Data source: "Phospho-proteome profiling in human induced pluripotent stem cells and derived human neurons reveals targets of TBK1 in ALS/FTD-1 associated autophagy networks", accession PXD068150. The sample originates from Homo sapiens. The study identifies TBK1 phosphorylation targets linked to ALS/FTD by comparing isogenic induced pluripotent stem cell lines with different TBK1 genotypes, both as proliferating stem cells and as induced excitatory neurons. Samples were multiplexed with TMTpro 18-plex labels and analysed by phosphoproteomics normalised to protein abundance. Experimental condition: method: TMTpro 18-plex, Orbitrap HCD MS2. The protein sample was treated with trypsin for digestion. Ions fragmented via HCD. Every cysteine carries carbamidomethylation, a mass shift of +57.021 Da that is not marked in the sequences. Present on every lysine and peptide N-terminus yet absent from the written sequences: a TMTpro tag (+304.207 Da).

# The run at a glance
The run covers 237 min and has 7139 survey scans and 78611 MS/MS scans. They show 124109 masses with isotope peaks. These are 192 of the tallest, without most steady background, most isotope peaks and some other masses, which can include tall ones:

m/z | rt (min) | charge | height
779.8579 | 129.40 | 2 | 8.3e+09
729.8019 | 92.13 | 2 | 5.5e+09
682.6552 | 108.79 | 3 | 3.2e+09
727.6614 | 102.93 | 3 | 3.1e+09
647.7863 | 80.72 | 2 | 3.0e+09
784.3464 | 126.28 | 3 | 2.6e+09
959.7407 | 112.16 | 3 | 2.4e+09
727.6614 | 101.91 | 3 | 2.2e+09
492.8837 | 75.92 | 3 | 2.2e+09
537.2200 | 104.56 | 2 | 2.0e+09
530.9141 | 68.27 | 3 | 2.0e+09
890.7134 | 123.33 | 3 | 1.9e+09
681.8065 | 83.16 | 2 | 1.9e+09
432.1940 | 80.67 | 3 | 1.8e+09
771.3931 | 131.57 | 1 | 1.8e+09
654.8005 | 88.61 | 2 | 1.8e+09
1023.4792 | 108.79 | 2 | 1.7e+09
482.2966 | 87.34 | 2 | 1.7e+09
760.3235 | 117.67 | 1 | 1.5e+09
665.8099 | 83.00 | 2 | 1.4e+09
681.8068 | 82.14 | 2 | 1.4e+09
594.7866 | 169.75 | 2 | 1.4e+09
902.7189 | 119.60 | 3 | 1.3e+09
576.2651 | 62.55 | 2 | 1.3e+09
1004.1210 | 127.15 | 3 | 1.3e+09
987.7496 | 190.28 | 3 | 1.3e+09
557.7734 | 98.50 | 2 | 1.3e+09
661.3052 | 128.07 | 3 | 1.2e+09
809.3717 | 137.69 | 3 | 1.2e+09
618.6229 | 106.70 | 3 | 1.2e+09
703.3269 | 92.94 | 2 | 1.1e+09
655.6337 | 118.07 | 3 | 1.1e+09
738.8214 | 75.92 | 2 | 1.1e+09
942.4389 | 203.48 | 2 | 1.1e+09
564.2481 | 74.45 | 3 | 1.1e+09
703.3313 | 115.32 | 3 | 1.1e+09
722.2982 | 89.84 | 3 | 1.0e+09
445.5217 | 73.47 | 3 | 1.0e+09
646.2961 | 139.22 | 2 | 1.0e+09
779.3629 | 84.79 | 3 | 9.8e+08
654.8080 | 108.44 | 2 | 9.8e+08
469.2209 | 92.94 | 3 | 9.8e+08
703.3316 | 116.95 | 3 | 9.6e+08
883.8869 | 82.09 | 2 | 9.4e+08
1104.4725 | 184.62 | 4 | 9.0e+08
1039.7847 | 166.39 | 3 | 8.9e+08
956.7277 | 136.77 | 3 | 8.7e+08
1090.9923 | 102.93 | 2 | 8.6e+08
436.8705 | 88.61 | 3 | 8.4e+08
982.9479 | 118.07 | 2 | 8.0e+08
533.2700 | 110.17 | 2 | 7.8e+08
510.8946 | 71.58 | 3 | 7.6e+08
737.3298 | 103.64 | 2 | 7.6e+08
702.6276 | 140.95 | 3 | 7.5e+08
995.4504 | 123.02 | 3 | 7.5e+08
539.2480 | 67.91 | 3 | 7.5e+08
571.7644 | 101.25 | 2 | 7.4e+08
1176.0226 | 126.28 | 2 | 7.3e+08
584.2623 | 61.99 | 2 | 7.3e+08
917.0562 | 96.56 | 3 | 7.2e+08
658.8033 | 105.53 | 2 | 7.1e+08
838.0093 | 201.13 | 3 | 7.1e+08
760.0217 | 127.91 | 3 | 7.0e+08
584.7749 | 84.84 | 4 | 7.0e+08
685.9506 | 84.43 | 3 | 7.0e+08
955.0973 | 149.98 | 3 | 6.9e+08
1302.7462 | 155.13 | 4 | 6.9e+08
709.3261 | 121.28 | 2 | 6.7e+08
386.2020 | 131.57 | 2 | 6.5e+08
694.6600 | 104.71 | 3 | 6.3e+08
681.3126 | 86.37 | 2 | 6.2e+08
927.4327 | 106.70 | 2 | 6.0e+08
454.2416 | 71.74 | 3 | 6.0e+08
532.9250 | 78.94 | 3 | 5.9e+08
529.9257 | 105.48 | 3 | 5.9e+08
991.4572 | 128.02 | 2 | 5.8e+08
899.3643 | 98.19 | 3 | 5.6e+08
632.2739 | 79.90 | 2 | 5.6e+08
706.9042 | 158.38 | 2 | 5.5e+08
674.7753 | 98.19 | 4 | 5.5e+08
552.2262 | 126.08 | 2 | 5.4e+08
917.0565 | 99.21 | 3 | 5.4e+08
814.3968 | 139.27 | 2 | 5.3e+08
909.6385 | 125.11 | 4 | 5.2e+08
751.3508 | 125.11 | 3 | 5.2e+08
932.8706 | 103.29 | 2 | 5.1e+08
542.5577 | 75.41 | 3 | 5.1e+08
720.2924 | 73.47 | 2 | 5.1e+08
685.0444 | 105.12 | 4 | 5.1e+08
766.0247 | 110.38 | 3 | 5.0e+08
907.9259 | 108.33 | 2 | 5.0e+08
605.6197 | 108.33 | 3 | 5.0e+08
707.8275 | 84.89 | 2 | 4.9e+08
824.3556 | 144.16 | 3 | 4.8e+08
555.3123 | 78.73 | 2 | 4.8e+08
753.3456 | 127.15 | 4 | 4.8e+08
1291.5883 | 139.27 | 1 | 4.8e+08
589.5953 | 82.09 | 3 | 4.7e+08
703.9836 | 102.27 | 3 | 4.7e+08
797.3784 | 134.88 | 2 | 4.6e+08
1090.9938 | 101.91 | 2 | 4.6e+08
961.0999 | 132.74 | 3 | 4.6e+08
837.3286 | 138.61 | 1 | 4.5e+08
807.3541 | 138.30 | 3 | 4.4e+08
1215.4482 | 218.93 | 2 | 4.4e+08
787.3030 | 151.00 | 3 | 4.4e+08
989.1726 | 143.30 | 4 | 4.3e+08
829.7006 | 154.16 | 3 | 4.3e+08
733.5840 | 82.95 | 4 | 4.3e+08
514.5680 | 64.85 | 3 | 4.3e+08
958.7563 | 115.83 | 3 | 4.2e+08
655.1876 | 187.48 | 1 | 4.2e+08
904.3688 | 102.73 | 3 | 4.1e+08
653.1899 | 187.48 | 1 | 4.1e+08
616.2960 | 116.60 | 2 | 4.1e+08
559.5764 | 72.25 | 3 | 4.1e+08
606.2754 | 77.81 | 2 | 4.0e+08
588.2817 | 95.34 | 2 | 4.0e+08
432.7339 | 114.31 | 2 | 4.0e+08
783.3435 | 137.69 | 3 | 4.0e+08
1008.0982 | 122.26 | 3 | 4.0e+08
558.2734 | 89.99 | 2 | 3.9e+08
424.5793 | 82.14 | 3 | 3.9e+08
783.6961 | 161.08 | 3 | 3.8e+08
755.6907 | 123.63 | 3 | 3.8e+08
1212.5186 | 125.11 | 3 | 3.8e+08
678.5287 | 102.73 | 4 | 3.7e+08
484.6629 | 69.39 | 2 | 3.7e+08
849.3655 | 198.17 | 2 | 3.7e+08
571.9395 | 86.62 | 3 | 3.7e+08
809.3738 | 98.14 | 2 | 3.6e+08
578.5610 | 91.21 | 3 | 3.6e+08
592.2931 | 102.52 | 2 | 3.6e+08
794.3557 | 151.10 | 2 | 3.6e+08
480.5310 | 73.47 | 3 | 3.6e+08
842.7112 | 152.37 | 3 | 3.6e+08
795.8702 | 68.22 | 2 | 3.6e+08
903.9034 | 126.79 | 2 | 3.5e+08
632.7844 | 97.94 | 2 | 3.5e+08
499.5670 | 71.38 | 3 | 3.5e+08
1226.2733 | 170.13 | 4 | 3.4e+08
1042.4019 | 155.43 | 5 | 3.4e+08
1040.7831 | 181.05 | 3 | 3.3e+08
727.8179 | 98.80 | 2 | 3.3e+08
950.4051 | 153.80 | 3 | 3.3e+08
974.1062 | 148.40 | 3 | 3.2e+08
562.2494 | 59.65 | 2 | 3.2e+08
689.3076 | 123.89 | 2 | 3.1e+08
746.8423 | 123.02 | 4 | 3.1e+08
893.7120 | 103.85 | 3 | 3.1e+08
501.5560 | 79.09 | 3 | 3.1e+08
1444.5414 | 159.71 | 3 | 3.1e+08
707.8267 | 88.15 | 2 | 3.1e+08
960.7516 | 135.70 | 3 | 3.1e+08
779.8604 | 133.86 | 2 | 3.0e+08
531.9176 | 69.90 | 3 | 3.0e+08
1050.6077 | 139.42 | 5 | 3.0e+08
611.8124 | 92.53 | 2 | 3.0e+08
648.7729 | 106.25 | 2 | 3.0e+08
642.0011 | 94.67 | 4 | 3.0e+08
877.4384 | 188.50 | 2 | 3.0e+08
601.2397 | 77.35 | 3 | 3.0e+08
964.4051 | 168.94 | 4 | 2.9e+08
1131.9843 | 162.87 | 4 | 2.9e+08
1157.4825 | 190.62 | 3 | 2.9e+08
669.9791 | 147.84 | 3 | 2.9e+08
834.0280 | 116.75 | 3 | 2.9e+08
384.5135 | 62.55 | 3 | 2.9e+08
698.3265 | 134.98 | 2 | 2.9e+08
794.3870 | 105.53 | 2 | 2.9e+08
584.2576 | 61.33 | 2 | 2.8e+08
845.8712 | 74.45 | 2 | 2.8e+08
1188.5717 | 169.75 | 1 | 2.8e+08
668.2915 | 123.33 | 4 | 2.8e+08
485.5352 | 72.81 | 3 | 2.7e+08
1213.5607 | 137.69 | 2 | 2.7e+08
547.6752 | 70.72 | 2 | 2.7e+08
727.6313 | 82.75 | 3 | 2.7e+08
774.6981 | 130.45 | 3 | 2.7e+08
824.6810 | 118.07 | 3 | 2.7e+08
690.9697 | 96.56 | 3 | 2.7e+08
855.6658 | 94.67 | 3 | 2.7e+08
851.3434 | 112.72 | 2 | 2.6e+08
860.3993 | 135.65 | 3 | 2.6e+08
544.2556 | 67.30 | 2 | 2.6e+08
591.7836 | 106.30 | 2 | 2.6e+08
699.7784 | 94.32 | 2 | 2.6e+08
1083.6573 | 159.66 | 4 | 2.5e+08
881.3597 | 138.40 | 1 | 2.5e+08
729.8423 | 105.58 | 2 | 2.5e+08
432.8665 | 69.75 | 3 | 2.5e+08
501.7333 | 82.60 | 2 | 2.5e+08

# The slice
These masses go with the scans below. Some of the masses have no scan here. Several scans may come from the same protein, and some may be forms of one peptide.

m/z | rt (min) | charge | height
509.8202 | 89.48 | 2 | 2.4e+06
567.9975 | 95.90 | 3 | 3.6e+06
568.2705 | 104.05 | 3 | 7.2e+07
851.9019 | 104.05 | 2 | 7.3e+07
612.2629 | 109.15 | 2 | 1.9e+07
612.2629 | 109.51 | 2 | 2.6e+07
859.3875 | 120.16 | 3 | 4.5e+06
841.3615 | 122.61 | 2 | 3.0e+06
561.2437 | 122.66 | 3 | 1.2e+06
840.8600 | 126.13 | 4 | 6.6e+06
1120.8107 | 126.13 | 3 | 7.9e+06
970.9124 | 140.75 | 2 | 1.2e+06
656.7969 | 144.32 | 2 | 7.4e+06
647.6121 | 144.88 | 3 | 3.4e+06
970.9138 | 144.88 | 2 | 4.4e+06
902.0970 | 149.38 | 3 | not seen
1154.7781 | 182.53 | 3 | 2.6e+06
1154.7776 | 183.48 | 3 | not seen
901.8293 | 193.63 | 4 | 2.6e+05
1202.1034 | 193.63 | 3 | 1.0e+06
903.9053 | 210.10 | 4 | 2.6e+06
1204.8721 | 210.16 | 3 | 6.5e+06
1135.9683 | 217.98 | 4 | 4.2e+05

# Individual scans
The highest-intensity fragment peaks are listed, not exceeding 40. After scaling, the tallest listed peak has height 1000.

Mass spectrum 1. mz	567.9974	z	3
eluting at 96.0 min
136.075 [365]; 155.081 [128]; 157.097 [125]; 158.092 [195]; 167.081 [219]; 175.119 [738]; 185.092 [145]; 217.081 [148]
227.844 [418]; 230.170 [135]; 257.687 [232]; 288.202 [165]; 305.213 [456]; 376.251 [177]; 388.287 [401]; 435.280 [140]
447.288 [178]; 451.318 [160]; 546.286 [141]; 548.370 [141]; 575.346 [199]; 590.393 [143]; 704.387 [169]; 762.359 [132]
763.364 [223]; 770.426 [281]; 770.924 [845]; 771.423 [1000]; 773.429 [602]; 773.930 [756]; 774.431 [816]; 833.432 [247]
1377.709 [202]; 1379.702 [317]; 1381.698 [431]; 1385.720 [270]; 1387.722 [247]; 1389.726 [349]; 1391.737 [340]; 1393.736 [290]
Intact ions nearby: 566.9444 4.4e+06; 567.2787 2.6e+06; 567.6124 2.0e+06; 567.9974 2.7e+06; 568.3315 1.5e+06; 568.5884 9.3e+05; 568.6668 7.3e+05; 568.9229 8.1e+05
Assignment: AAQEEYVKR [99%]
From: Fructose-bisphosphate aldolase A (ALDOA, P04075)
Marked peaks: 175.119: y1+, 435.280: y4++, 376.251: b1+, 447.288: b2+, 575.346: b3+, 704.387: b4+, 833.432: b5+, 158.092: y1-NH3+, 590.393: y2-NH3+, 136.075: immonium Y, 305.213: intact tag

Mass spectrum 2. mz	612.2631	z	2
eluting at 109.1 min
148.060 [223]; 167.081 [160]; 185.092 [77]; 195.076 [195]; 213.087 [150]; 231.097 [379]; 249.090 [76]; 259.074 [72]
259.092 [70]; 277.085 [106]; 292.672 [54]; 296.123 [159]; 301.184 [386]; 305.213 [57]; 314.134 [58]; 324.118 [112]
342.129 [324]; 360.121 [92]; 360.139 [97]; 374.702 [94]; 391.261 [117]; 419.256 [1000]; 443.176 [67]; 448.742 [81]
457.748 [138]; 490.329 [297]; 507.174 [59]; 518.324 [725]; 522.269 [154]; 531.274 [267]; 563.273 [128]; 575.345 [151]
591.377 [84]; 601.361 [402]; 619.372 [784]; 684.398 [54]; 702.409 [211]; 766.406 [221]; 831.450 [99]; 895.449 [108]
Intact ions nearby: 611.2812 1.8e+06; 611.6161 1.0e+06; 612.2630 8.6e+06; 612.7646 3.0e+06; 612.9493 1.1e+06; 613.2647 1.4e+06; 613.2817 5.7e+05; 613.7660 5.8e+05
Assignment: NVTM(ox)ET(ph)E [99%]
From: Signal recognition particle 9 kDa protein (SRP9, P49458)
Marked peaks: 148.060: y1+, 419.256: b1+, 518.324: b2+, 619.372: b3+, 766.406: b4+, 895.449: b5+, 231.097: y2-H3PO4+, 360.139: y3-H3PO4+, 507.174: y4-H3PO4+, 601.361: b3-H2O+, 702.409: b4-CH4SO+, 831.450: b5-CH4SO+, 391.261: a1+, 490.329: a2+, 591.377: a3+, 563.273: precursor-H3PO4++, 249.090: int(TM(ox)), 259.074: int(M(ox)E-H2O), 277.085: int(M(ox)E), 305.213: intact tag

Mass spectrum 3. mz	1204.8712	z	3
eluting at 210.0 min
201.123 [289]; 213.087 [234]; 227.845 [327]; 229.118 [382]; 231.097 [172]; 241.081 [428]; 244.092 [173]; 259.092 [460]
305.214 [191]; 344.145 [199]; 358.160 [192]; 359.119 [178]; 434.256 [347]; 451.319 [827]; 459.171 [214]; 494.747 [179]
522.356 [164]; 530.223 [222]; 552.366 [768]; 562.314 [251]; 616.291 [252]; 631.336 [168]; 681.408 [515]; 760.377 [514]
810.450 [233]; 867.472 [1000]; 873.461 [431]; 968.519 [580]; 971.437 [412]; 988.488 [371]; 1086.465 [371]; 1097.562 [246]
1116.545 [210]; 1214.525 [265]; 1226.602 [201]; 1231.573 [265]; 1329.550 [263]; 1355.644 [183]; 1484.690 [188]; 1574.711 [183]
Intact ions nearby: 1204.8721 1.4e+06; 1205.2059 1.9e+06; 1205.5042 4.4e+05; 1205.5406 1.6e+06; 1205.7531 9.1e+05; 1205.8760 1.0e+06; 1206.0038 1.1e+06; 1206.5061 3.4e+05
Assignment: EQS(ph)ELDQDLDDVEEVEEEETGEETK [99%]
From: Nucleosome assembly protein 1-like 1 (NAP1L1, P55209)
Marked peaks: 451.319: y1+, 552.366: y2+, 681.408: y3+, 810.450: y4+, 867.472: y5+, 968.519: y6+, 1097.562: y7+, 1226.602: y8+, 1355.644: y9+, 1484.690: y10+, 434.256: b1+, 562.314: b2+, 971.437: b5+, 1086.465: b6+, 1214.525: b7+, 1329.550: b8+, 631.336: b3-H3PO4+, 760.377: b4-H3PO4+, 873.461: b5-H3PO4+, 988.488: b6-H3PO4+, 1116.545: b7-H3PO4+, 1231.573: b8-H3PO4+, 1574.711: b11-H3PO4+, 201.123: int(LD-CO), 213.087: int(ET-H2O), 229.118: int(LD), 231.097: int(ET), 241.081: int(EE-H2O), 244.092: int(DQ), 259.092: int(EE), 344.145: int(DLD), 358.160: int(ELD), 359.119: int(DQD), 459.171: int(DLDD), 305.214: intact tag

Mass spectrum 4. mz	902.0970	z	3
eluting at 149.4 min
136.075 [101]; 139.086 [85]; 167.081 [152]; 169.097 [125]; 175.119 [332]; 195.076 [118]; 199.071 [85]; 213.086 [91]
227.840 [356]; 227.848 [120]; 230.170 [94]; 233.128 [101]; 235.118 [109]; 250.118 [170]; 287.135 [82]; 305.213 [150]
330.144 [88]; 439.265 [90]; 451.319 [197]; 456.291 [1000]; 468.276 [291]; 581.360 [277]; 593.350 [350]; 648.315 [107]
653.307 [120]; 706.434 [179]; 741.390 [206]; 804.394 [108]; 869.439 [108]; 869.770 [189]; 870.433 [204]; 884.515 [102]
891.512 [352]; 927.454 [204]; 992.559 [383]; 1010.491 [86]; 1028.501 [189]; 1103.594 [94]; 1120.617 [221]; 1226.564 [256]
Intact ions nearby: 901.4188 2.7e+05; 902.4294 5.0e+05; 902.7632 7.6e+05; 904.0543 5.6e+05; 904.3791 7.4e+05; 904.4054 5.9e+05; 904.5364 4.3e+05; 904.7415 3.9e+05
Assignment: YLCEGTES(ph)PYQTGQLHPAIR [98%]
From: Receptor-type tyrosine-protein phosphatase kappa (PTPRK, Q15262)
Marked peaks: 175.119: y1+, 456.291: y4+, 593.350: y5+, 706.434: y6+, 891.512: y8+, 992.559: y9+, 1120.617: y10+, 468.276: b1+, 581.360: b2+, 741.390: b3+, 870.433: b4+, 927.454: b5+, 1028.501: b6+, 439.265: y4-NH3+, 1103.594: y10-NH3+, 1010.491: b6-H2O+, 1226.564: b8-H3PO4+, 869.439: precursor-H3PO4+++, 169.097: int(PA), 235.118: int(HP), 287.135: int(QTG), 136.075: immonium Y, 305.213: intact tag, 869.770: precursor-H3PO4+++ iso1

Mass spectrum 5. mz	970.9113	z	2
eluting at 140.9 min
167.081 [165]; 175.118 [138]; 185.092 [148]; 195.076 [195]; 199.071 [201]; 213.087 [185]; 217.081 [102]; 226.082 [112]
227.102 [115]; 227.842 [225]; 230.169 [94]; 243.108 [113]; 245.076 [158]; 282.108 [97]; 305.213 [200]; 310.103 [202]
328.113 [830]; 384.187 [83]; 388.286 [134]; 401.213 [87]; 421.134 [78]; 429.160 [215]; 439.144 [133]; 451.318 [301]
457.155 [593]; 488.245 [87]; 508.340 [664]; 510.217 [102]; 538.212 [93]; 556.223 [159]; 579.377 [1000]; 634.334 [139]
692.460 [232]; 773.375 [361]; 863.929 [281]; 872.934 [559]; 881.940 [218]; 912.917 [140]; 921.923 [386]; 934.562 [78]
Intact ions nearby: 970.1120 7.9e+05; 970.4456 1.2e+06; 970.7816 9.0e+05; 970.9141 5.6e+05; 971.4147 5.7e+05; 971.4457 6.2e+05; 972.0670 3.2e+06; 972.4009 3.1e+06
Assignment: VDDLS(ph)SS(ph)PTSSPER [55%] / VDDLSS(ph)S(ph)PTSSPER [20%] / VDDLS(ph)S(ph)SPTSSPER [10%]
Too few site-determining ions to place the modification firmly.
From: DDB1- and CUL4-associated factor 5 (DCAF5, Q96JK2)
Marked peaks under the best match: 175.118: y1+, 401.213: y3+, 488.245: y4+, 773.375: y7+, 634.334: b3+, 384.187: y3-NH3+, 921.923: precursor-H3PO4++, 305.213: intact tag

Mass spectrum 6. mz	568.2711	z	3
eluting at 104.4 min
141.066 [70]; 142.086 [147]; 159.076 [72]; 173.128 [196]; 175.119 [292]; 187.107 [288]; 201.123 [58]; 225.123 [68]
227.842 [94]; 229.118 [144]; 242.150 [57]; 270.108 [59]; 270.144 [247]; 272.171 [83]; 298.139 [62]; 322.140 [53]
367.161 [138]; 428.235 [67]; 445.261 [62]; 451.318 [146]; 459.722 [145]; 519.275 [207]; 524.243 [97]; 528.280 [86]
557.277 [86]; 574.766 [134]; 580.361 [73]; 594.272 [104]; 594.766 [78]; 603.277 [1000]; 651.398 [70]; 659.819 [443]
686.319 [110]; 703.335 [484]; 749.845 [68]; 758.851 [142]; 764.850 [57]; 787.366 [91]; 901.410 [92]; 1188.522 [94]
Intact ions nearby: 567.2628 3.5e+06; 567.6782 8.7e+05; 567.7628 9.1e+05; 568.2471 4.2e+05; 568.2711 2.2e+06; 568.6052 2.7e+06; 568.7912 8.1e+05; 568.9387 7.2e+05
Assignment: IGT(ph)ENTEENRR [90%]
From: Fructose-bisphosphate aldolase A (ALDOA, P04075)
Marked peaks: 175.119: y1+, 445.261: y3+, 459.722: y7++, 524.243: y8++, 764.850: b10++, 428.235: y3-NH3+, 557.277: y4-NH3+, 686.319: y5-NH3+, 787.366: y6-NH3+, 901.410: y7-NH3+, 594.272: y10-H3PO4++

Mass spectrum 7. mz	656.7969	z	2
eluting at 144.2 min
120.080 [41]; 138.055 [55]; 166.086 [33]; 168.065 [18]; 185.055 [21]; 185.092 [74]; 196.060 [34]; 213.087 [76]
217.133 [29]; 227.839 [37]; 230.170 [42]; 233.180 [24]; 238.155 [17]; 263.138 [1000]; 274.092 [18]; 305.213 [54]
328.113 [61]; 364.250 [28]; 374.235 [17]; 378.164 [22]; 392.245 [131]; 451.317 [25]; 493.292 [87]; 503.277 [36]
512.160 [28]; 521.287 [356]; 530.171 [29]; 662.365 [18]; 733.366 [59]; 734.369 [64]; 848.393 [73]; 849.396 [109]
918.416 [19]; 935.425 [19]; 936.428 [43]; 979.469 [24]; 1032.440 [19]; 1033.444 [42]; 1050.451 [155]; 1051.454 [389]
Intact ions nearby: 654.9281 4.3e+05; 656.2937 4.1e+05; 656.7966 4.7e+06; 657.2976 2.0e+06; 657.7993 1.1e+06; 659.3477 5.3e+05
Assignment: SEPDDSDPF [99%]
From: Nucleosome assembly protein 1-like 1 (NAP1L1, P55209)
Marked peaks: 166.086: y1+, 263.138: y2+, 378.164: y3+, 392.245: b1+, 521.287: b2+, 733.366: b4+, 848.393: b5+, 935.425: b6+, 1050.451: b7+, 503.277: b2-H2O+, 1032.440: b7-H2O+, 364.250: a1+, 493.292: a2+, 185.092: int(PD-CO), 213.087: int(PD), 328.113: int(PDD), 530.171: int(PDDSD), 120.080: immonium F, 305.213: intact tag

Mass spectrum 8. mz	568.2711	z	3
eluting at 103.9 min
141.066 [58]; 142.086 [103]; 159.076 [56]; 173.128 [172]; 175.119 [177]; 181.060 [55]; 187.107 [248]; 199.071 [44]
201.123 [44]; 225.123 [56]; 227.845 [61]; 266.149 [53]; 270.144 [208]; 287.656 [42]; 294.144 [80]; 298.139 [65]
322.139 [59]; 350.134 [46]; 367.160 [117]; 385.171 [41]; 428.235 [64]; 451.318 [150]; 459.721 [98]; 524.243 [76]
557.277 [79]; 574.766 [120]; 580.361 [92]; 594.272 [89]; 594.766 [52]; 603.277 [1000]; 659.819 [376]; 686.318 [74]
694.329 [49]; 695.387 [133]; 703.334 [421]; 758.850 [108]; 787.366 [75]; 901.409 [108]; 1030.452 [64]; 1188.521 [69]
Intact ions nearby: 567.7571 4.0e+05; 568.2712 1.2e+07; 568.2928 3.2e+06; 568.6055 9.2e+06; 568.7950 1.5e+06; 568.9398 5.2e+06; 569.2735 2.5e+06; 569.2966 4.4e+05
Same precursor as scan 6. Shared peaks include that scan's y1+, y7++ and y8++.
Assignment: IGT(ph)ENTEENRR [90%]
From: Fructose-bisphosphate aldolase A (ALDOA, P04075)
Marked peaks: 175.119: y1+, 287.656: y4++, 459.721: y7++, 524.243: y8++, 428.235: y3-NH3+, 557.277: y4-NH3+, 686.318: y5-NH3+, 787.366: y6-NH3+, 901.409: y7-NH3+, 1030.452: y8-NH3+, 594.272: y10-H3PO4++

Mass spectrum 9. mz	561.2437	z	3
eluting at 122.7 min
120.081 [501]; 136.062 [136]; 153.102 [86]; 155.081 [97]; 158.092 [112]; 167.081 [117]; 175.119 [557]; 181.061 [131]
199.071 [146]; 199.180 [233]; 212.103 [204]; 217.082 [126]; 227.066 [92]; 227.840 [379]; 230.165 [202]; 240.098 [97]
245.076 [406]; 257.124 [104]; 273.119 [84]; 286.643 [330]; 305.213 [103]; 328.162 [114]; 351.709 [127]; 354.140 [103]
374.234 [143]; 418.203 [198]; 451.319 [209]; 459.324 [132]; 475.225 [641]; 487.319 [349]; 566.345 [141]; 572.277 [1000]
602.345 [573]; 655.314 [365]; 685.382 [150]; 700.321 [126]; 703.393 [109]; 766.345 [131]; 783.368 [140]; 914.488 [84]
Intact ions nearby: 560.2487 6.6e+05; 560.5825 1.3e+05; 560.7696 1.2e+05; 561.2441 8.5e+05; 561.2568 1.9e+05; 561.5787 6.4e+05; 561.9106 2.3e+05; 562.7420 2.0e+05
Assignment: S(ph)IDTQT(ph)PGGADR [99%]
From: Protein FAM117B (FAM117B, Q6P1L5)
Marked peaks: 175.119: y1+, 418.203: y4+, 475.225: y5+, 572.277: y6+, 286.643: y6++, 700.321: b3+, 158.092: y1-NH3+, 273.119: y2-NH3+, 655.314: y7-H3PO4+, 328.162: y7-H3PO4++, 487.319: b2-H3PO4+, 602.345: b3-H3PO4+, 703.393: b4-H3PO4+, 155.081: int(PG), 199.071: int(DT-H2O), 212.103: int(PGG), 217.082: int(DT), 305.213: intact tag

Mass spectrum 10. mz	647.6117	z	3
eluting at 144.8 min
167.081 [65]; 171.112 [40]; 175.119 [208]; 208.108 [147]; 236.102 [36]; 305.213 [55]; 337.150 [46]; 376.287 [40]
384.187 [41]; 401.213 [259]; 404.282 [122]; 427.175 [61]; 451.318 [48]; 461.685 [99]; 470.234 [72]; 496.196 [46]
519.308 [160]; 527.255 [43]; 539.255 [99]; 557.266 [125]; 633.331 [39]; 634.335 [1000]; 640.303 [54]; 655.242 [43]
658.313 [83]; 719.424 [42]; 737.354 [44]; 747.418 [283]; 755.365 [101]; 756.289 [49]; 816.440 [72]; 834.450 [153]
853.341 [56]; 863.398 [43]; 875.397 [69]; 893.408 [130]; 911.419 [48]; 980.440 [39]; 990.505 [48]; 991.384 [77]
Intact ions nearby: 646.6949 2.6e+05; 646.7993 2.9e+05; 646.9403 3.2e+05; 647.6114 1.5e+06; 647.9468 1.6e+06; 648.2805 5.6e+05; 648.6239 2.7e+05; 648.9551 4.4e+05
Assignment: VDDLSSS(ph)PTSS(ph)PER [95%]
From: DDB1- and CUL4-associated factor 5 (DCAF5, Q96JK2)
Marked peaks: 175.119: y1+, 401.213: y3+, 655.242: y5+, 756.289: y6+, 853.341: y7+, 427.175: y7++, 404.282: b1+, 519.308: b2+, 634.335: b3+, 747.418: b4+, 834.450: b5+, 384.187: y3-NH3+, 470.234: y4-H3PO4+, 557.266: y5-H3PO4+, 658.313: y6-H3PO4+, 755.365: y7-H3PO4+, 461.685: y8-H3PO4++, 816.440: b5-H2O+, 990.505: b7-H3PO4+, 376.287: a1+, 719.424: a4+, 305.213: intact tag

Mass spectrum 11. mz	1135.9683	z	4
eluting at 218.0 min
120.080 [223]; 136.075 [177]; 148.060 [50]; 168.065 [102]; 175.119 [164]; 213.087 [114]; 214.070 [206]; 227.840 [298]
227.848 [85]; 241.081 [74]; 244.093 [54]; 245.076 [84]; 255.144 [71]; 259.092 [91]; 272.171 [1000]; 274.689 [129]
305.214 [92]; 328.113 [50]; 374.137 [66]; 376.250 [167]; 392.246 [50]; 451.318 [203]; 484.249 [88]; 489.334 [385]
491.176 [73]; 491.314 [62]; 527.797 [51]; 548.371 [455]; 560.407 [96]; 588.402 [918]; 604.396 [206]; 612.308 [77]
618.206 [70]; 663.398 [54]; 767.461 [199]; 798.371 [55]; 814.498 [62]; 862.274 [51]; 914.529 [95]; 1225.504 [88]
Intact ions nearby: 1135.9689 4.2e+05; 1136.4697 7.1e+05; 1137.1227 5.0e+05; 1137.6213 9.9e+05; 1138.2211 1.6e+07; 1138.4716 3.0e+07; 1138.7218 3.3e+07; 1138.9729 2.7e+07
Assignment: ALVPEM(ox)EDEDEEDDSEDAINEFDFLGS(ph)GEDGEGAPDPR [80%] / ALVPEM(ox)EDEDEEDDS(ph)EDAINEFDFLGSGEDGEGAPDPR [5%]
Too few site-determining ions to place the modification firmly.
From: Striatin-4 (STRN4, Q9NRL3)
Marked peaks under the best match: 175.119: y1+, 272.171: y2+, 484.249: y4+, 612.308: y6+, 798.371: y8+, 376.250: b1+, 489.334: b2+, 588.402: b3+, 814.498: b5+, 255.144: y2-NH3+, 1225.504: y13-H3PO4+, 560.407: a3+, 213.087: int(PD), 241.081: int(EE-H2O), 244.093: int(NE), 245.076: int(ED), 259.092: int(EE), 374.137: int(PEM(ox)), 618.206: int(PEM(ox)ED), 120.080: immonium F, 305.214: intact tag

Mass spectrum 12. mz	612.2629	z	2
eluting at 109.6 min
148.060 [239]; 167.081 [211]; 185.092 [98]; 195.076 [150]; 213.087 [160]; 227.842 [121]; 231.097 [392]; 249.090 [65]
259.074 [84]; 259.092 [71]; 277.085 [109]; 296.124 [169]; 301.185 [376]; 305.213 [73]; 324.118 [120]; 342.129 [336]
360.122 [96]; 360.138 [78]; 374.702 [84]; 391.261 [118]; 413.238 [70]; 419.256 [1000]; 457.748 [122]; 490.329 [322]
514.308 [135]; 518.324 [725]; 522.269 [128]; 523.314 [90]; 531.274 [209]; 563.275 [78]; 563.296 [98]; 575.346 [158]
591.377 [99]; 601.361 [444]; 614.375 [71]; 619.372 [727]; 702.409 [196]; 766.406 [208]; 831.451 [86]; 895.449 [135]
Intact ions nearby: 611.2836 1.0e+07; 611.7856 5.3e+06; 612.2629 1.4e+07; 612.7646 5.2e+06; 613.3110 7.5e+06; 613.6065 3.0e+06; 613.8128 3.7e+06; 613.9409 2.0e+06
Same precursor as scan 2. Shared peaks include that scan's b1+, b2+, b3+, b4+, b5+ and y1+.
Assignment: NVTM(ox)ET(ph)E [99%]
From: Signal recognition particle 9 kDa protein (SRP9, P49458)
Marked peaks: 148.060: y1+, 419.256: b1+, 518.324: b2+, 619.372: b3+, 766.406: b4+, 895.449: b5+, 231.097: y2-H3PO4+, 360.138: y3-H3PO4+, 601.361: b3-H2O+, 702.409: b4-CH4SO+, 831.451: b5-CH4SO+, 391.261: a1+, 490.329: a2+, 591.377: a3+, 563.275: precursor-H3PO4++, 249.090: int(TM(ox)), 259.074: int(M(ox)E-H2O), 277.085: int(M(ox)E), 305.213: intact tag

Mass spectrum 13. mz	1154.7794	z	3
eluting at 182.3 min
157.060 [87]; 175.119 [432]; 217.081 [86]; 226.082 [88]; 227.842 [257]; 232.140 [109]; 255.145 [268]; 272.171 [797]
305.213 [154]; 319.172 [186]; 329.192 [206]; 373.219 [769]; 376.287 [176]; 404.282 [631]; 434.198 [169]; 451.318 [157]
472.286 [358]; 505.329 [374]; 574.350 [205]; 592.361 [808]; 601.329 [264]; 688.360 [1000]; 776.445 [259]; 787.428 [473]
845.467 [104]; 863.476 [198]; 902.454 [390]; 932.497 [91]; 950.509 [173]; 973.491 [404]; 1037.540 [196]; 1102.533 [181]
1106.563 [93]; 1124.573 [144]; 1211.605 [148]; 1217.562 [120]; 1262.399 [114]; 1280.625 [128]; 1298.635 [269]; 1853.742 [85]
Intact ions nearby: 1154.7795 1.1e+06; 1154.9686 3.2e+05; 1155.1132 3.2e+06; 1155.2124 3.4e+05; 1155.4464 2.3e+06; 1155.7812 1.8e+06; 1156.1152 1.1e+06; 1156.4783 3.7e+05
Assignment: VTSPSSSSSSSSS(ph)DS(ph)ES(ph)DDEADVSEVTPR [45%] / VTSPSSSSSSSS(ph)SDS(ph)ES(ph)DDEADVSEVTPR [15%] / VTSPSSSSSSSS(ph)S(ph)DSES(ph)DDEADVSEVTPR [15%] / VTSPSSSSSSSS(ph)S(ph)DS(ph)ESDDEADVSEVTPR [10%]
Too few site-determining ions to place the modification firmly.
From: Isoform 2 of NADH dehydrogenase [ubiquinone] flavoprotein 3, mitochondrial (NDUFV3, P56181-2)
Marked peaks under the best match: 175.119: y1+, 272.171: y2+, 373.219: y3+, 472.286: y4+, 601.329: y5+, 688.360: y6+, 787.428: y7+, 902.454: y8+, 973.491: y9+, 1102.533: y10+, 1217.562: y11+, 404.282: b1+, 505.329: b2+, 592.361: b3+, 776.445: b5+, 863.476: b6+, 950.509: b7+, 1037.540: b8+, 1124.573: b9+, 1211.605: b10+, 1298.635: b11+, 255.145: y2-NH3+, 574.350: b3-H2O+, 845.467: b6-H2O+, 932.497: b7-H2O+, 1106.563: b9-H2O+, 1280.625: b11-H2O+, 376.287: a1+, 217.081: int(SE), 305.213: intact tag

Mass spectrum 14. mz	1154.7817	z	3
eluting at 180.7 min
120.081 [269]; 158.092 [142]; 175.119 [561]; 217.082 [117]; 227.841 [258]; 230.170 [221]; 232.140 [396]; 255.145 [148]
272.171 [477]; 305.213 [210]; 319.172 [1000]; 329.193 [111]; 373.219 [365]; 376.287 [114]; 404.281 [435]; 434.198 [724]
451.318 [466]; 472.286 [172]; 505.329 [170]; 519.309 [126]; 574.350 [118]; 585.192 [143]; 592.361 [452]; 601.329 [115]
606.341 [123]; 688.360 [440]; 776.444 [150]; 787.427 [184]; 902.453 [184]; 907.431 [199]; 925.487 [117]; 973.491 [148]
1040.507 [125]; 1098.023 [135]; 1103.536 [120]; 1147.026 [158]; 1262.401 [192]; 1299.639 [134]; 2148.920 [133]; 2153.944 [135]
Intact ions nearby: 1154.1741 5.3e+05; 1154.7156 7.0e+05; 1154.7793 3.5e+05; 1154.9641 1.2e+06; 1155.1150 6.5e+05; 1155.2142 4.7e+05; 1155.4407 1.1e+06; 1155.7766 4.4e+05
Assignment: VTSPSS(ph)SSSSSSS(ph)DSES(ph)DDEADVSEVTPR [15%] / VTSPSS(ph)SSSSSS(ph)SDSES(ph)DDEADVSEVTPR [10%] / VTSPSS(ph)SSSSSS(ph)S(ph)DSESDDEADVSEVTPR [10%] / VTSPSSS(ph)SSSSSS(ph)DSES(ph)DDEADVSEVTPR [5%] / other [60%]
Too few site-determining ions to place the modification firmly.
From: Isoform 2 of NADH dehydrogenase [ubiquinone] flavoprotein 3, mitochondrial (NDUFV3, P56181-2), if the peptide is right
Marked peaks under the best match: 175.119: y1+, 272.171: y2+, 373.219: y3+, 472.286: y4+, 601.329: y5+, 688.360: y6+, 787.427: y7+, 902.453: y8+, 973.491: y9+, 404.281: b1+, 505.329: b2+, 592.361: b3+, 776.444: b5+, 158.092: y1-NH3+, 255.145: y2-NH3+, 574.350: b3-H2O+, 376.287: a1+, 217.082: int(SE), 305.213: intact tag

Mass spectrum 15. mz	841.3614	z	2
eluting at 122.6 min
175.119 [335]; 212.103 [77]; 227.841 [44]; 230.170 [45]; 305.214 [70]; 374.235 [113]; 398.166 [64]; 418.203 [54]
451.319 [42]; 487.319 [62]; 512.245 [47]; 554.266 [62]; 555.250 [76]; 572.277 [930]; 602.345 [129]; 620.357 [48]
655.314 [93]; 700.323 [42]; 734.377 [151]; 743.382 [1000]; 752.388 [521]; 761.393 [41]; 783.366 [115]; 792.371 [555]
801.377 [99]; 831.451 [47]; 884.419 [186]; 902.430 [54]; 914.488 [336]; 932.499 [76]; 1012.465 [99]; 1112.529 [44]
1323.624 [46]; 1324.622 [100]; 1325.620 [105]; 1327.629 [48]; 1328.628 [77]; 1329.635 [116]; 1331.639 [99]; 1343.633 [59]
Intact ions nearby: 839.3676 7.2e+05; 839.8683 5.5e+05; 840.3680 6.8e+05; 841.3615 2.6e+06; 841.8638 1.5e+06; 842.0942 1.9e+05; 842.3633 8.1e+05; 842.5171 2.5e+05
The same neutral mass as scan 9, in a different charge state and at about the same time. Recurring here: scan 9's b3+, y1+, y4+ and y6+.
Assignment: S(ph)IDTQT(ph)PGGADR [98%]
From: Protein FAM117B (FAM117B, Q6P1L5)
Marked peaks: 175.119: y1+, 418.203: y4+, 572.277: y6+, 700.323: b3+, 801.377: b4+, 554.266: y6-H2O+, 555.250: y6-NH3+, 655.314: y7-H3PO4+, 884.419: y9-H3PO4+, 1112.529: y11-H3PO4+, 487.319: b2-H3PO4+, 602.345: b3-H3PO4+, 783.366: b4-H2O+, 831.451: b5-H3PO4+, 1012.465: b6-H3PO4+, 792.371: precursor-H3PO4++, 212.103: int(PGG), 398.166: int(PGGAD), 305.214: intact tag

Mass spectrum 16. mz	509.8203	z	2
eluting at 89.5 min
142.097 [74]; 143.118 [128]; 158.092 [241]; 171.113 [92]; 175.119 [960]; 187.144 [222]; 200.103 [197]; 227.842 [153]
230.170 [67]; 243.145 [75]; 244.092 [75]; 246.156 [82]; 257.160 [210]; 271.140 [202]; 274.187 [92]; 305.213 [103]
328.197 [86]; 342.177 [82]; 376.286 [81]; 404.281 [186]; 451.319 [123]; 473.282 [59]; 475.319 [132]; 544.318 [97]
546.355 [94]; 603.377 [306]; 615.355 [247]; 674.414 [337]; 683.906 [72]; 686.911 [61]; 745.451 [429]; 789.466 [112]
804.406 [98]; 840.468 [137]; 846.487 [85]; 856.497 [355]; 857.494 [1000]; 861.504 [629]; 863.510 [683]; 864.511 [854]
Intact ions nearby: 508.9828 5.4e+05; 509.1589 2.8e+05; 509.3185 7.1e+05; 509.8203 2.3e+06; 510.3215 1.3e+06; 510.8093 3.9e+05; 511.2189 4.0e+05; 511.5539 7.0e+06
Assignment: VAAGAAVR [99%]
From: RNA polymerase II subunit A C-terminal domain phosphatase (CTDP1, Q9Y5B0)
Marked peaks: 175.119: y1+, 274.187: y2+, 473.282: y5+, 544.318: y6+, 615.355: y7+, 404.281: b1+, 475.319: b2+, 546.355: b3+, 603.377: b4+, 674.414: b5+, 745.451: b6+, 158.092: y1-NH3+, 257.160: y2-NH3+, 328.197: y3-NH3+, 376.286: a1+, 200.103: int(AAG), 271.140: int(AAGA), 305.213: intact tag

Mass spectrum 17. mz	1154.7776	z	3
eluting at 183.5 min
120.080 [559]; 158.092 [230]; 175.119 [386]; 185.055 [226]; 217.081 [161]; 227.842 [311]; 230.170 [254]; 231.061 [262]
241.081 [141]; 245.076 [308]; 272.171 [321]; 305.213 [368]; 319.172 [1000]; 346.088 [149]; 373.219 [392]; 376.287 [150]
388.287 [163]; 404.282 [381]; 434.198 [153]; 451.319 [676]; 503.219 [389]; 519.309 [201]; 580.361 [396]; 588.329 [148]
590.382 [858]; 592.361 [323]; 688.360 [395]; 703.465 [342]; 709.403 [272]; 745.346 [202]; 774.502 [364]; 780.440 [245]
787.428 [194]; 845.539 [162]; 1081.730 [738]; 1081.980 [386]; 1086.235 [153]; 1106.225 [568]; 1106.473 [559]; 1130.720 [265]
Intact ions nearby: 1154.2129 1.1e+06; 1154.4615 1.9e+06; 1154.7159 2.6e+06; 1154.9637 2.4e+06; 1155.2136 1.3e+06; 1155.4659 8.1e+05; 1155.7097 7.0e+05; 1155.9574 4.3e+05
Assignment: VTSPS(ph)SSSSSSSS(ph)DS(ph)ESDDEADVSEVTPR [10%] / VTSPS(ph)SSSSSSS(ph)SDS(ph)ESDDEADVSEVTPR [10%] / VTSPS(ph)SSSSSSS(ph)S(ph)DSESDDEADVSEVTPR [10%] / VTSPSS(ph)SSSSSSS(ph)DS(ph)ESDDEADVSEVTPR [5%] / other [65%]
Too few site-determining ions to place the modification firmly.
From: Isoform 2 of NADH dehydrogenase [ubiquinone] flavoprotein 3, mitochondrial (NDUFV3, P56181-2), if the peptide is right
Marked peaks under the best match: 175.119: y1+, 272.171: y2+, 373.219: y3+, 688.360: y6+, 787.428: y7+, 404.282: b1+, 592.361: b3+, 158.092: y1-NH3+, 376.287: a1+, 305.213: intact tag

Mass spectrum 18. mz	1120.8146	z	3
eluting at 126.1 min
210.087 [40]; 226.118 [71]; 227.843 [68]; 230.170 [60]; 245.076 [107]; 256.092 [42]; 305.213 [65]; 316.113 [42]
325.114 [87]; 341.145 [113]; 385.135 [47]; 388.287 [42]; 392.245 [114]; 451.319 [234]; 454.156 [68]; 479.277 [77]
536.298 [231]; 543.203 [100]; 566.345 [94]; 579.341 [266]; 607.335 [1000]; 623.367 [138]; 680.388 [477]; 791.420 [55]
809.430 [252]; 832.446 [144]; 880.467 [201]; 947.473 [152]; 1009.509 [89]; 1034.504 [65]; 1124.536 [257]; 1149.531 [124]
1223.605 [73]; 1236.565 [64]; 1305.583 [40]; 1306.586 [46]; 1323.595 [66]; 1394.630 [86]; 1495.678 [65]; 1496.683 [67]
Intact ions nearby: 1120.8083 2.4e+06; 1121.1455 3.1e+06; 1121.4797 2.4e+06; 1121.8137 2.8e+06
Assignment: SSGAPQDSDSSATCS(ph)ADEVDEAEGGDK [95%]
From: Nuclear receptor corepressor 2 (NCOR2, Q9Y618)
Marked peaks: 451.319: y1+, 566.345: y2+, 623.367: y3+, 680.388: y4+, 809.430: y5+, 880.467: y6+, 1009.509: y7+, 1124.536: y8+, 1223.605: y9+, 392.245: b1+, 479.277: b2+, 536.298: b3+, 607.335: b4+, 832.446: b6+, 947.473: b7+, 1034.504: b8+, 1149.531: b9+, 1236.565: b10+, 1323.595: b11+, 1394.630: b12+, 1495.678: b13+, 791.420: y5-H2O+, 1305.583: b11-H2O+, 579.341: a4+, 226.118: int(PQ), 245.076: int(DE), 316.113: int(ADE), 341.145: int(PQD), 543.203: int(PQDSD), 305.213: intact tag, 1306.586: b11-H2O+ iso1, 1496.683: b13+ iso1

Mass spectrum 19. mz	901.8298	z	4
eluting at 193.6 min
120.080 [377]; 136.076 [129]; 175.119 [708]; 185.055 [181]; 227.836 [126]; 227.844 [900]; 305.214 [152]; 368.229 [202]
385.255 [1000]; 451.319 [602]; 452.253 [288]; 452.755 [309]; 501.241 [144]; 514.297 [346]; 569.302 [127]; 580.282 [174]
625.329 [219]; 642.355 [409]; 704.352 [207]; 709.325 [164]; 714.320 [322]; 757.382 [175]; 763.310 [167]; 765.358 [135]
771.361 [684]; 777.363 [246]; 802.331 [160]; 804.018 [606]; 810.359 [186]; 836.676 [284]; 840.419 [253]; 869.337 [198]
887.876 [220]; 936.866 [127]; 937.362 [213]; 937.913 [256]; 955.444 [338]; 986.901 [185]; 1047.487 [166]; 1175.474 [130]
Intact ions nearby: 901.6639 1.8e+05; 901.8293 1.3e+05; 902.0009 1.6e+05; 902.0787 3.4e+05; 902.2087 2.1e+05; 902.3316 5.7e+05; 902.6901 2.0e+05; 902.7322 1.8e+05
Assignment: SQS(ph)DLDDQHDYDS(ph)VAS(ph)DEDT(ph)DQEPLR [40%] / S(ph)QSDLDDQHDYDS(ph)VAS(ph)DEDT(ph)DQEPLR [30%] / SQS(ph)DLDDQHDY(ph)DSVAS(ph)DEDT(ph)DQEPLR [10%] / S(ph)QSDLDDQHDY(ph)DSVAS(ph)DEDT(ph)DQEPLR [5%] / other [15%]
Too few site-determining ions to place the modification firmly.
From: ARF GTPase-activating protein GIT1 (GIT1, Q9Y2X7)
Marked peaks under the best match: 175.119: y1+, 385.255: y3+, 514.297: y4+, 642.355: y5+, 757.382: y6+, 804.018: y25++++, 802.331: b4+, 763.310: b10++, 368.229: y3-NH3+, 625.329: y5-NH3+, 840.419: y7-H3PO4+, 955.444: y8-H3PO4+, 704.352: b4-H3PO4+, 1047.487: b7-H3PO4+, 714.320: b10-H3PO4++, 936.866: b13-H3PO4++, 136.076: immonium Y, 305.214: intact tag, 937.362: b13-H3PO4++ iso1

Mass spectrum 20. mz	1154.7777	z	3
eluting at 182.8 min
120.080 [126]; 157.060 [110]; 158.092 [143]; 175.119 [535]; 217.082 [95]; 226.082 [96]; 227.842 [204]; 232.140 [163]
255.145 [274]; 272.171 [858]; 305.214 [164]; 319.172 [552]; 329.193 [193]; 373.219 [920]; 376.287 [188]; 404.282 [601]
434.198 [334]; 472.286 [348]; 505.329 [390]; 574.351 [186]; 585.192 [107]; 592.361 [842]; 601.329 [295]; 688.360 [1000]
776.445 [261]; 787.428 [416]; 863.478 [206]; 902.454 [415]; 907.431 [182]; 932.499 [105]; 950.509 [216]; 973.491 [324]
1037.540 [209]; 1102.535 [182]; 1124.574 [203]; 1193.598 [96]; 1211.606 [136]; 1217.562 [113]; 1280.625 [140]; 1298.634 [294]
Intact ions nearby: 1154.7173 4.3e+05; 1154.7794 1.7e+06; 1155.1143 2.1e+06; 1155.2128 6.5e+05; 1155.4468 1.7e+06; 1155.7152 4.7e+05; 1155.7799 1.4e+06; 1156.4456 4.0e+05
Assignment: VTSPSSSSSSSSS(ph)DS(ph)ES(ph)DDEADVSEVTPR [45%] / VTSPSSSSSSSS(ph)SDS(ph)ES(ph)DDEADVSEVTPR [15%] / VTSPSSSSSSSS(ph)S(ph)DSES(ph)DDEADVSEVTPR [15%] / VTSPSSSSSSSS(ph)S(ph)DS(ph)ESDDEADVSEVTPR [15%]
Too few site-determining ions to place the modification firmly.
From: Isoform 2 of NADH dehydrogenase [ubiquinone] flavoprotein 3, mitochondrial (NDUFV3, P56181-2)
Marked peaks under the best match: 175.119: y1+, 272.171: y2+, 373.219: y3+, 472.286: y4+, 601.329: y5+, 688.360: y6+, 787.428: y7+, 902.454: y8+, 973.491: y9+, 1102.535: y10+, 1217.562: y11+, 404.282: b1+, 505.329: b2+, 592.361: b3+, 776.445: b5+, 863.478: b6+, 950.509: b7+, 1037.540: b8+, 1124.574: b9+, 1211.606: b10+, 1298.634: b11+, 158.092: y1-NH3+, 255.145: y2-NH3+, 574.351: b3-H2O+, 932.499: b7-H2O+, 1193.598: b10-H2O+, 1280.625: b11-H2O+, 376.287: a1+, 217.082: int(SE), 305.214: intact tag

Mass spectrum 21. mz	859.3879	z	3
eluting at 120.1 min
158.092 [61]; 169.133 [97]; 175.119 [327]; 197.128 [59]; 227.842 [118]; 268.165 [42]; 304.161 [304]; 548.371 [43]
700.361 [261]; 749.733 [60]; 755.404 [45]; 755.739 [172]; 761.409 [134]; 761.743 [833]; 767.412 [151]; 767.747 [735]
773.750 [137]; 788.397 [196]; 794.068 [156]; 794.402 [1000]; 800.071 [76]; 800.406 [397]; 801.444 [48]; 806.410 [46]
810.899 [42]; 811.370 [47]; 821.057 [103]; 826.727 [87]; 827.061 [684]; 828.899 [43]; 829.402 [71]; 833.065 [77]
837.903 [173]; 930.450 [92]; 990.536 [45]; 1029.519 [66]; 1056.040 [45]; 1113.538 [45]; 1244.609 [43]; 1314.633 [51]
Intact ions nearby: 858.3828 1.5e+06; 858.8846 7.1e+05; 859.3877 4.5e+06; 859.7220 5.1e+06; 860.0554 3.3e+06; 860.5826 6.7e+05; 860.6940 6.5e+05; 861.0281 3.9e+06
Assignment: RS(ph)S(ph)TLRS(ph)GASVTEPVAEER [20%] / RS(ph)ST(ph)LRS(ph)GASVTEPVAEER [15%] / RSS(ph)T(ph)LRS(ph)GASVTEPVAEER [10%] / RS(ph)S(ph)T(ph)LRSGASVTEPVAEER [5%] / other [50%]
Too few site-determining ions to place the modification firmly.
From: Isoform 3 of Tumor necrosis factor receptor superfamily member 8 (TNFRSF8, P28908-3), if the peptide is right
Marked peaks under the best match: 175.119: y1+, 304.161: y2+, 700.361: y6+, 829.402: y7+, 930.450: y8+, 1029.519: y9+, 1244.609: y12+, 158.092: y1-NH3+, 826.727: precursor-H3PO4+++

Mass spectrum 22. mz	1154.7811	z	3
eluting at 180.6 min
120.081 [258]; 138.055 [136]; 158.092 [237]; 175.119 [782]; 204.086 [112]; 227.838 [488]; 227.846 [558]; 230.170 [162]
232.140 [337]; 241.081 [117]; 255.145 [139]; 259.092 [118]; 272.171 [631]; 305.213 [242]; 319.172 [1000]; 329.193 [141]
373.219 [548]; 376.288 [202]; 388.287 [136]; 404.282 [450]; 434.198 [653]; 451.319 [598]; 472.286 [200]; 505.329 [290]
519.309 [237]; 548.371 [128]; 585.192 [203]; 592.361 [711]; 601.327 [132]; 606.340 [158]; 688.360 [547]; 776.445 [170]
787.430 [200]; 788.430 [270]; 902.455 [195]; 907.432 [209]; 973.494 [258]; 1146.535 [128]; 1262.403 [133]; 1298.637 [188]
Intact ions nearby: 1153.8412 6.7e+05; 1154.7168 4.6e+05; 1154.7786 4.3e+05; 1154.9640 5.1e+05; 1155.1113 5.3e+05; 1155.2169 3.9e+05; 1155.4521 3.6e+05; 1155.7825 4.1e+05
Assignment: VTSPSSSSSSSSS(ph)DS(ph)ES(ph)DDEADVSEVTPR [10%] / VTSPSS(ph)SSSSSSS(ph)DS(ph)ESDDEADVSEVTPR [10%] / VTSPSS(ph)SSSSSS(ph)SDS(ph)ESDDEADVSEVTPR [10%] / VTSPSS(ph)SSSSSS(ph)S(ph)DSESDDEADVSEVTPR [10%] / other [60%]
Too few site-determining ions to place the modification firmly.
From: Isoform 2 of NADH dehydrogenase [ubiquinone] flavoprotein 3, mitochondrial (NDUFV3, P56181-2), if the peptide is right
Marked peaks under the best match: 175.119: y1+, 272.171: y2+, 373.219: y3+, 472.286: y4+, 601.327: y5+, 688.360: y6+, 787.430: y7+, 902.455: y8+, 973.494: y9+, 404.282: b1+, 505.329: b2+, 592.361: b3+, 776.445: b5+, 1298.637: b11+, 158.092: y1-NH3+, 255.145: y2-NH3+, 376.288: a1+, 305.213: intact tag

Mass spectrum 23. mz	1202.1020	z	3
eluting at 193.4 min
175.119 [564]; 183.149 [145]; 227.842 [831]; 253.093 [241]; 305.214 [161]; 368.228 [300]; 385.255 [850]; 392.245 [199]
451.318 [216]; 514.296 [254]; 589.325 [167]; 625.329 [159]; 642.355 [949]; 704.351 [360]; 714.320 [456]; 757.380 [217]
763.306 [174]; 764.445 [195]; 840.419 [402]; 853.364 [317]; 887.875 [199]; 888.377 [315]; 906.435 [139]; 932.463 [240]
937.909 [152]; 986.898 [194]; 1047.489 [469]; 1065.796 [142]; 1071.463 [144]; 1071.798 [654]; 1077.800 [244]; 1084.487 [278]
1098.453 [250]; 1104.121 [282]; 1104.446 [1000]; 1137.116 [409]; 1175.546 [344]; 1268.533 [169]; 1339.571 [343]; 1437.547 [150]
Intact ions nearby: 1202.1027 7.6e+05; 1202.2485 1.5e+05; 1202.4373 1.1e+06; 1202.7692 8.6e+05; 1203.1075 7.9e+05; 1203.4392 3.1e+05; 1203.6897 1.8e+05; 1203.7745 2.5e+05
Assignment: SQS(ph)DLDDQHDYDS(ph)VAS(ph)DEDT(ph)DQEPLR [90%]
From: ARF GTPase-activating protein GIT1 (GIT1, Q9Y2X7)
Marked peaks: 175.119: y1+, 385.255: y3+, 514.296: y4+, 642.355: y5+, 757.380: y6+, 392.245: b1+, 763.306: b10++, 368.228: y3-NH3+, 625.329: y5-NH3+, 840.419: y7-H3PO4+, 1084.487: y9-H3PO4+, 1437.547: y12-H3PO4+, 589.325: b3-H3PO4+, 704.351: b4-H3PO4+, 932.463: b6-H3PO4+, 1047.489: b7-H3PO4+, 1175.546: b8-H3PO4+, 714.320: b10-H3PO4++, 853.364: b12-H3PO4++, 253.093: int(HD), 305.214: intact tag

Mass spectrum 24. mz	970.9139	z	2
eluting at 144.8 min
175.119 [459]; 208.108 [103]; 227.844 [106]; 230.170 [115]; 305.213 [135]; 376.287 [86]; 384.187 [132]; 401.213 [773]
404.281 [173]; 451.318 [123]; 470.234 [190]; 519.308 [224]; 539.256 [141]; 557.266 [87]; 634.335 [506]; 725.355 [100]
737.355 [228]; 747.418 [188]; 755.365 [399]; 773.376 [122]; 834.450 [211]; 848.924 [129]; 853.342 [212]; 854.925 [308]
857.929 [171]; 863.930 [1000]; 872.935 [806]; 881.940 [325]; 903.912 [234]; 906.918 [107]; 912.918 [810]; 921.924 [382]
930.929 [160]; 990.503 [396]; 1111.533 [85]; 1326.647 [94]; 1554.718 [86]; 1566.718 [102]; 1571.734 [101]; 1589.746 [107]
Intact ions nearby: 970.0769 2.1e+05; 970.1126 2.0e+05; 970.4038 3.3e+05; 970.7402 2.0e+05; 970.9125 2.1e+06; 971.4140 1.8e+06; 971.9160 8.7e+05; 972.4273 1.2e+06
The same neutral mass as scan 10, at another charge and at about the same time. Shared peaks include that scan's b1+, b2+, b3+, b4+, b5+, y1+, y3+ and y7+.
Assignment: VDDLSSS(ph)PTSS(ph)PER [85%] / VDDLSS(ph)SPTSS(ph)PER [10%]
Too few site-determining ions to place the modification firmly.
From: DDB1- and CUL4-associated factor 5 (DCAF5, Q96JK2)
Marked peaks under the best match: 175.119: y1+, 401.213: y3+, 853.342: y7+, 404.281: b1+, 519.308: b2+, 634.335: b3+, 747.418: b4+, 834.450: b5+, 384.187: y3-NH3+, 470.234: y4-H3PO4+, 557.266: y5-H3PO4+, 755.365: y7-H3PO4+, 990.503: b7-H3PO4+, 376.287: a1+, 921.924: precursor-H3PO4++, 305.213: intact tag

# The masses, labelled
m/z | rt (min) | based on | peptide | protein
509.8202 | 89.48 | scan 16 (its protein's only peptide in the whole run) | VAAGAAVR | CTDP1 (rests on one peptide)
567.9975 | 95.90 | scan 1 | AAQEEYVKR | ALDOA
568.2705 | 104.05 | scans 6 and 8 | IGT(ph)ENTEENRR | ALDOA
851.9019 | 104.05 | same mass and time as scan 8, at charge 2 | IGT(ph)ENTEENRR | ALDOA
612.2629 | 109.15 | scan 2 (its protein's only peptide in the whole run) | NVTM(ox)ET(ph)E | SRP9 (rests on one peptide)
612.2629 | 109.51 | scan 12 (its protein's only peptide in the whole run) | NVTM(ox)ET(ph)E | SRP9 (rests on one peptide)
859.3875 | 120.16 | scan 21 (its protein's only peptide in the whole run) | RS(ph)S(ph)TLRS(ph)GASVTEPVAEER (only a guess) | TNFRSF8, if the peptide is right (rests on one peptide)
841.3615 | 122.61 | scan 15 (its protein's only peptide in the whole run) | S(ph)IDTQT(ph)PGGADR | FAM117B (rests on one peptide)
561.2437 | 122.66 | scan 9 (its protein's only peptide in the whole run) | S(ph)IDTQT(ph)PGGADR | FAM117B (rests on one peptide)
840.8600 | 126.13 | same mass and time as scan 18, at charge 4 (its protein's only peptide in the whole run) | SSGAPQDSDSSATCS(ph)ADEVDEAEGGDK | NCOR2 (rests on one peptide)
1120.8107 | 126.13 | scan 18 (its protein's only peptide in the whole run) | SSGAPQDSDSSATCS(ph)ADEVDEAEGGDK | NCOR2 (rests on one peptide)
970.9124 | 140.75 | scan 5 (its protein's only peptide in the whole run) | VDDLS(ph)SS(ph)PTSSPER (site uncertain) | DCAF5 (rests on one peptide)
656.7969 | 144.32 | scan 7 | SEPDDSDPF | NAP1L1
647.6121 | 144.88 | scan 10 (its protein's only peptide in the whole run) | VDDLSSS(ph)PTSS(ph)PER | DCAF5 (rests on one peptide)
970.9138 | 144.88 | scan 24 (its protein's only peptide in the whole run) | VDDLSSS(ph)PTSS(ph)PER (site uncertain) | DCAF5 (rests on one peptide)
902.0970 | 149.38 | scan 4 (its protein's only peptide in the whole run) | YLCEGTES(ph)PYQTGQLHPAIR | PTPRK (rests on one peptide)
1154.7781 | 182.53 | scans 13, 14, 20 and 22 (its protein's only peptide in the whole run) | VTSPSSSSSSSSS(ph)DS(ph)ES(ph)DDEADVSEVTPR (site uncertain) | NDUFV3 (rests on one peptide)
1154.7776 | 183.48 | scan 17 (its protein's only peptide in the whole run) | VTSPS(ph)SSSSSSSS(ph)DS(ph)ESDDEADVSEVTPR (only a guess) | NDUFV3, if the peptide is right (rests on one peptide)
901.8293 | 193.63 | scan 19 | SQS(ph)DLDDQHDYDS(ph)VAS(ph)DEDT(ph)DQEPLR (site uncertain) | GIT1
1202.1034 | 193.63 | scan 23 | SQS(ph)DLDDQHDYDS(ph)VAS(ph)DEDT(ph)DQEPLR | GIT1
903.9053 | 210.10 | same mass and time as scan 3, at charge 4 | EQS(ph)ELDQDLDDVEEVEEEETGEETK | NAP1L1
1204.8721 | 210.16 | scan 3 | EQS(ph)ELDQDLDDVEEVEEEETGEETK | NAP1L1
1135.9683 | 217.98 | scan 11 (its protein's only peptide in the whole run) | ALVPEM(ox)EDEDEEDDSEDAINEFDFLGS(ph)GEDGEGAPDPR (site uncertain) | STRN4 (rests on one peptide)

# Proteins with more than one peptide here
- Scans 1, 6 and 8: 2 peptides of Fructose-bisphosphate aldolase A (ALDOA, P04075). These scans cover residues 47-57 and 323-331 of its 364 residues.
- Scans 3 and 7: 2 peptides of Nucleosome assembly protein 1-like 1 (NAP1L1, P55209). These scans cover residues 8-32 and 237-245 of its 391 residues.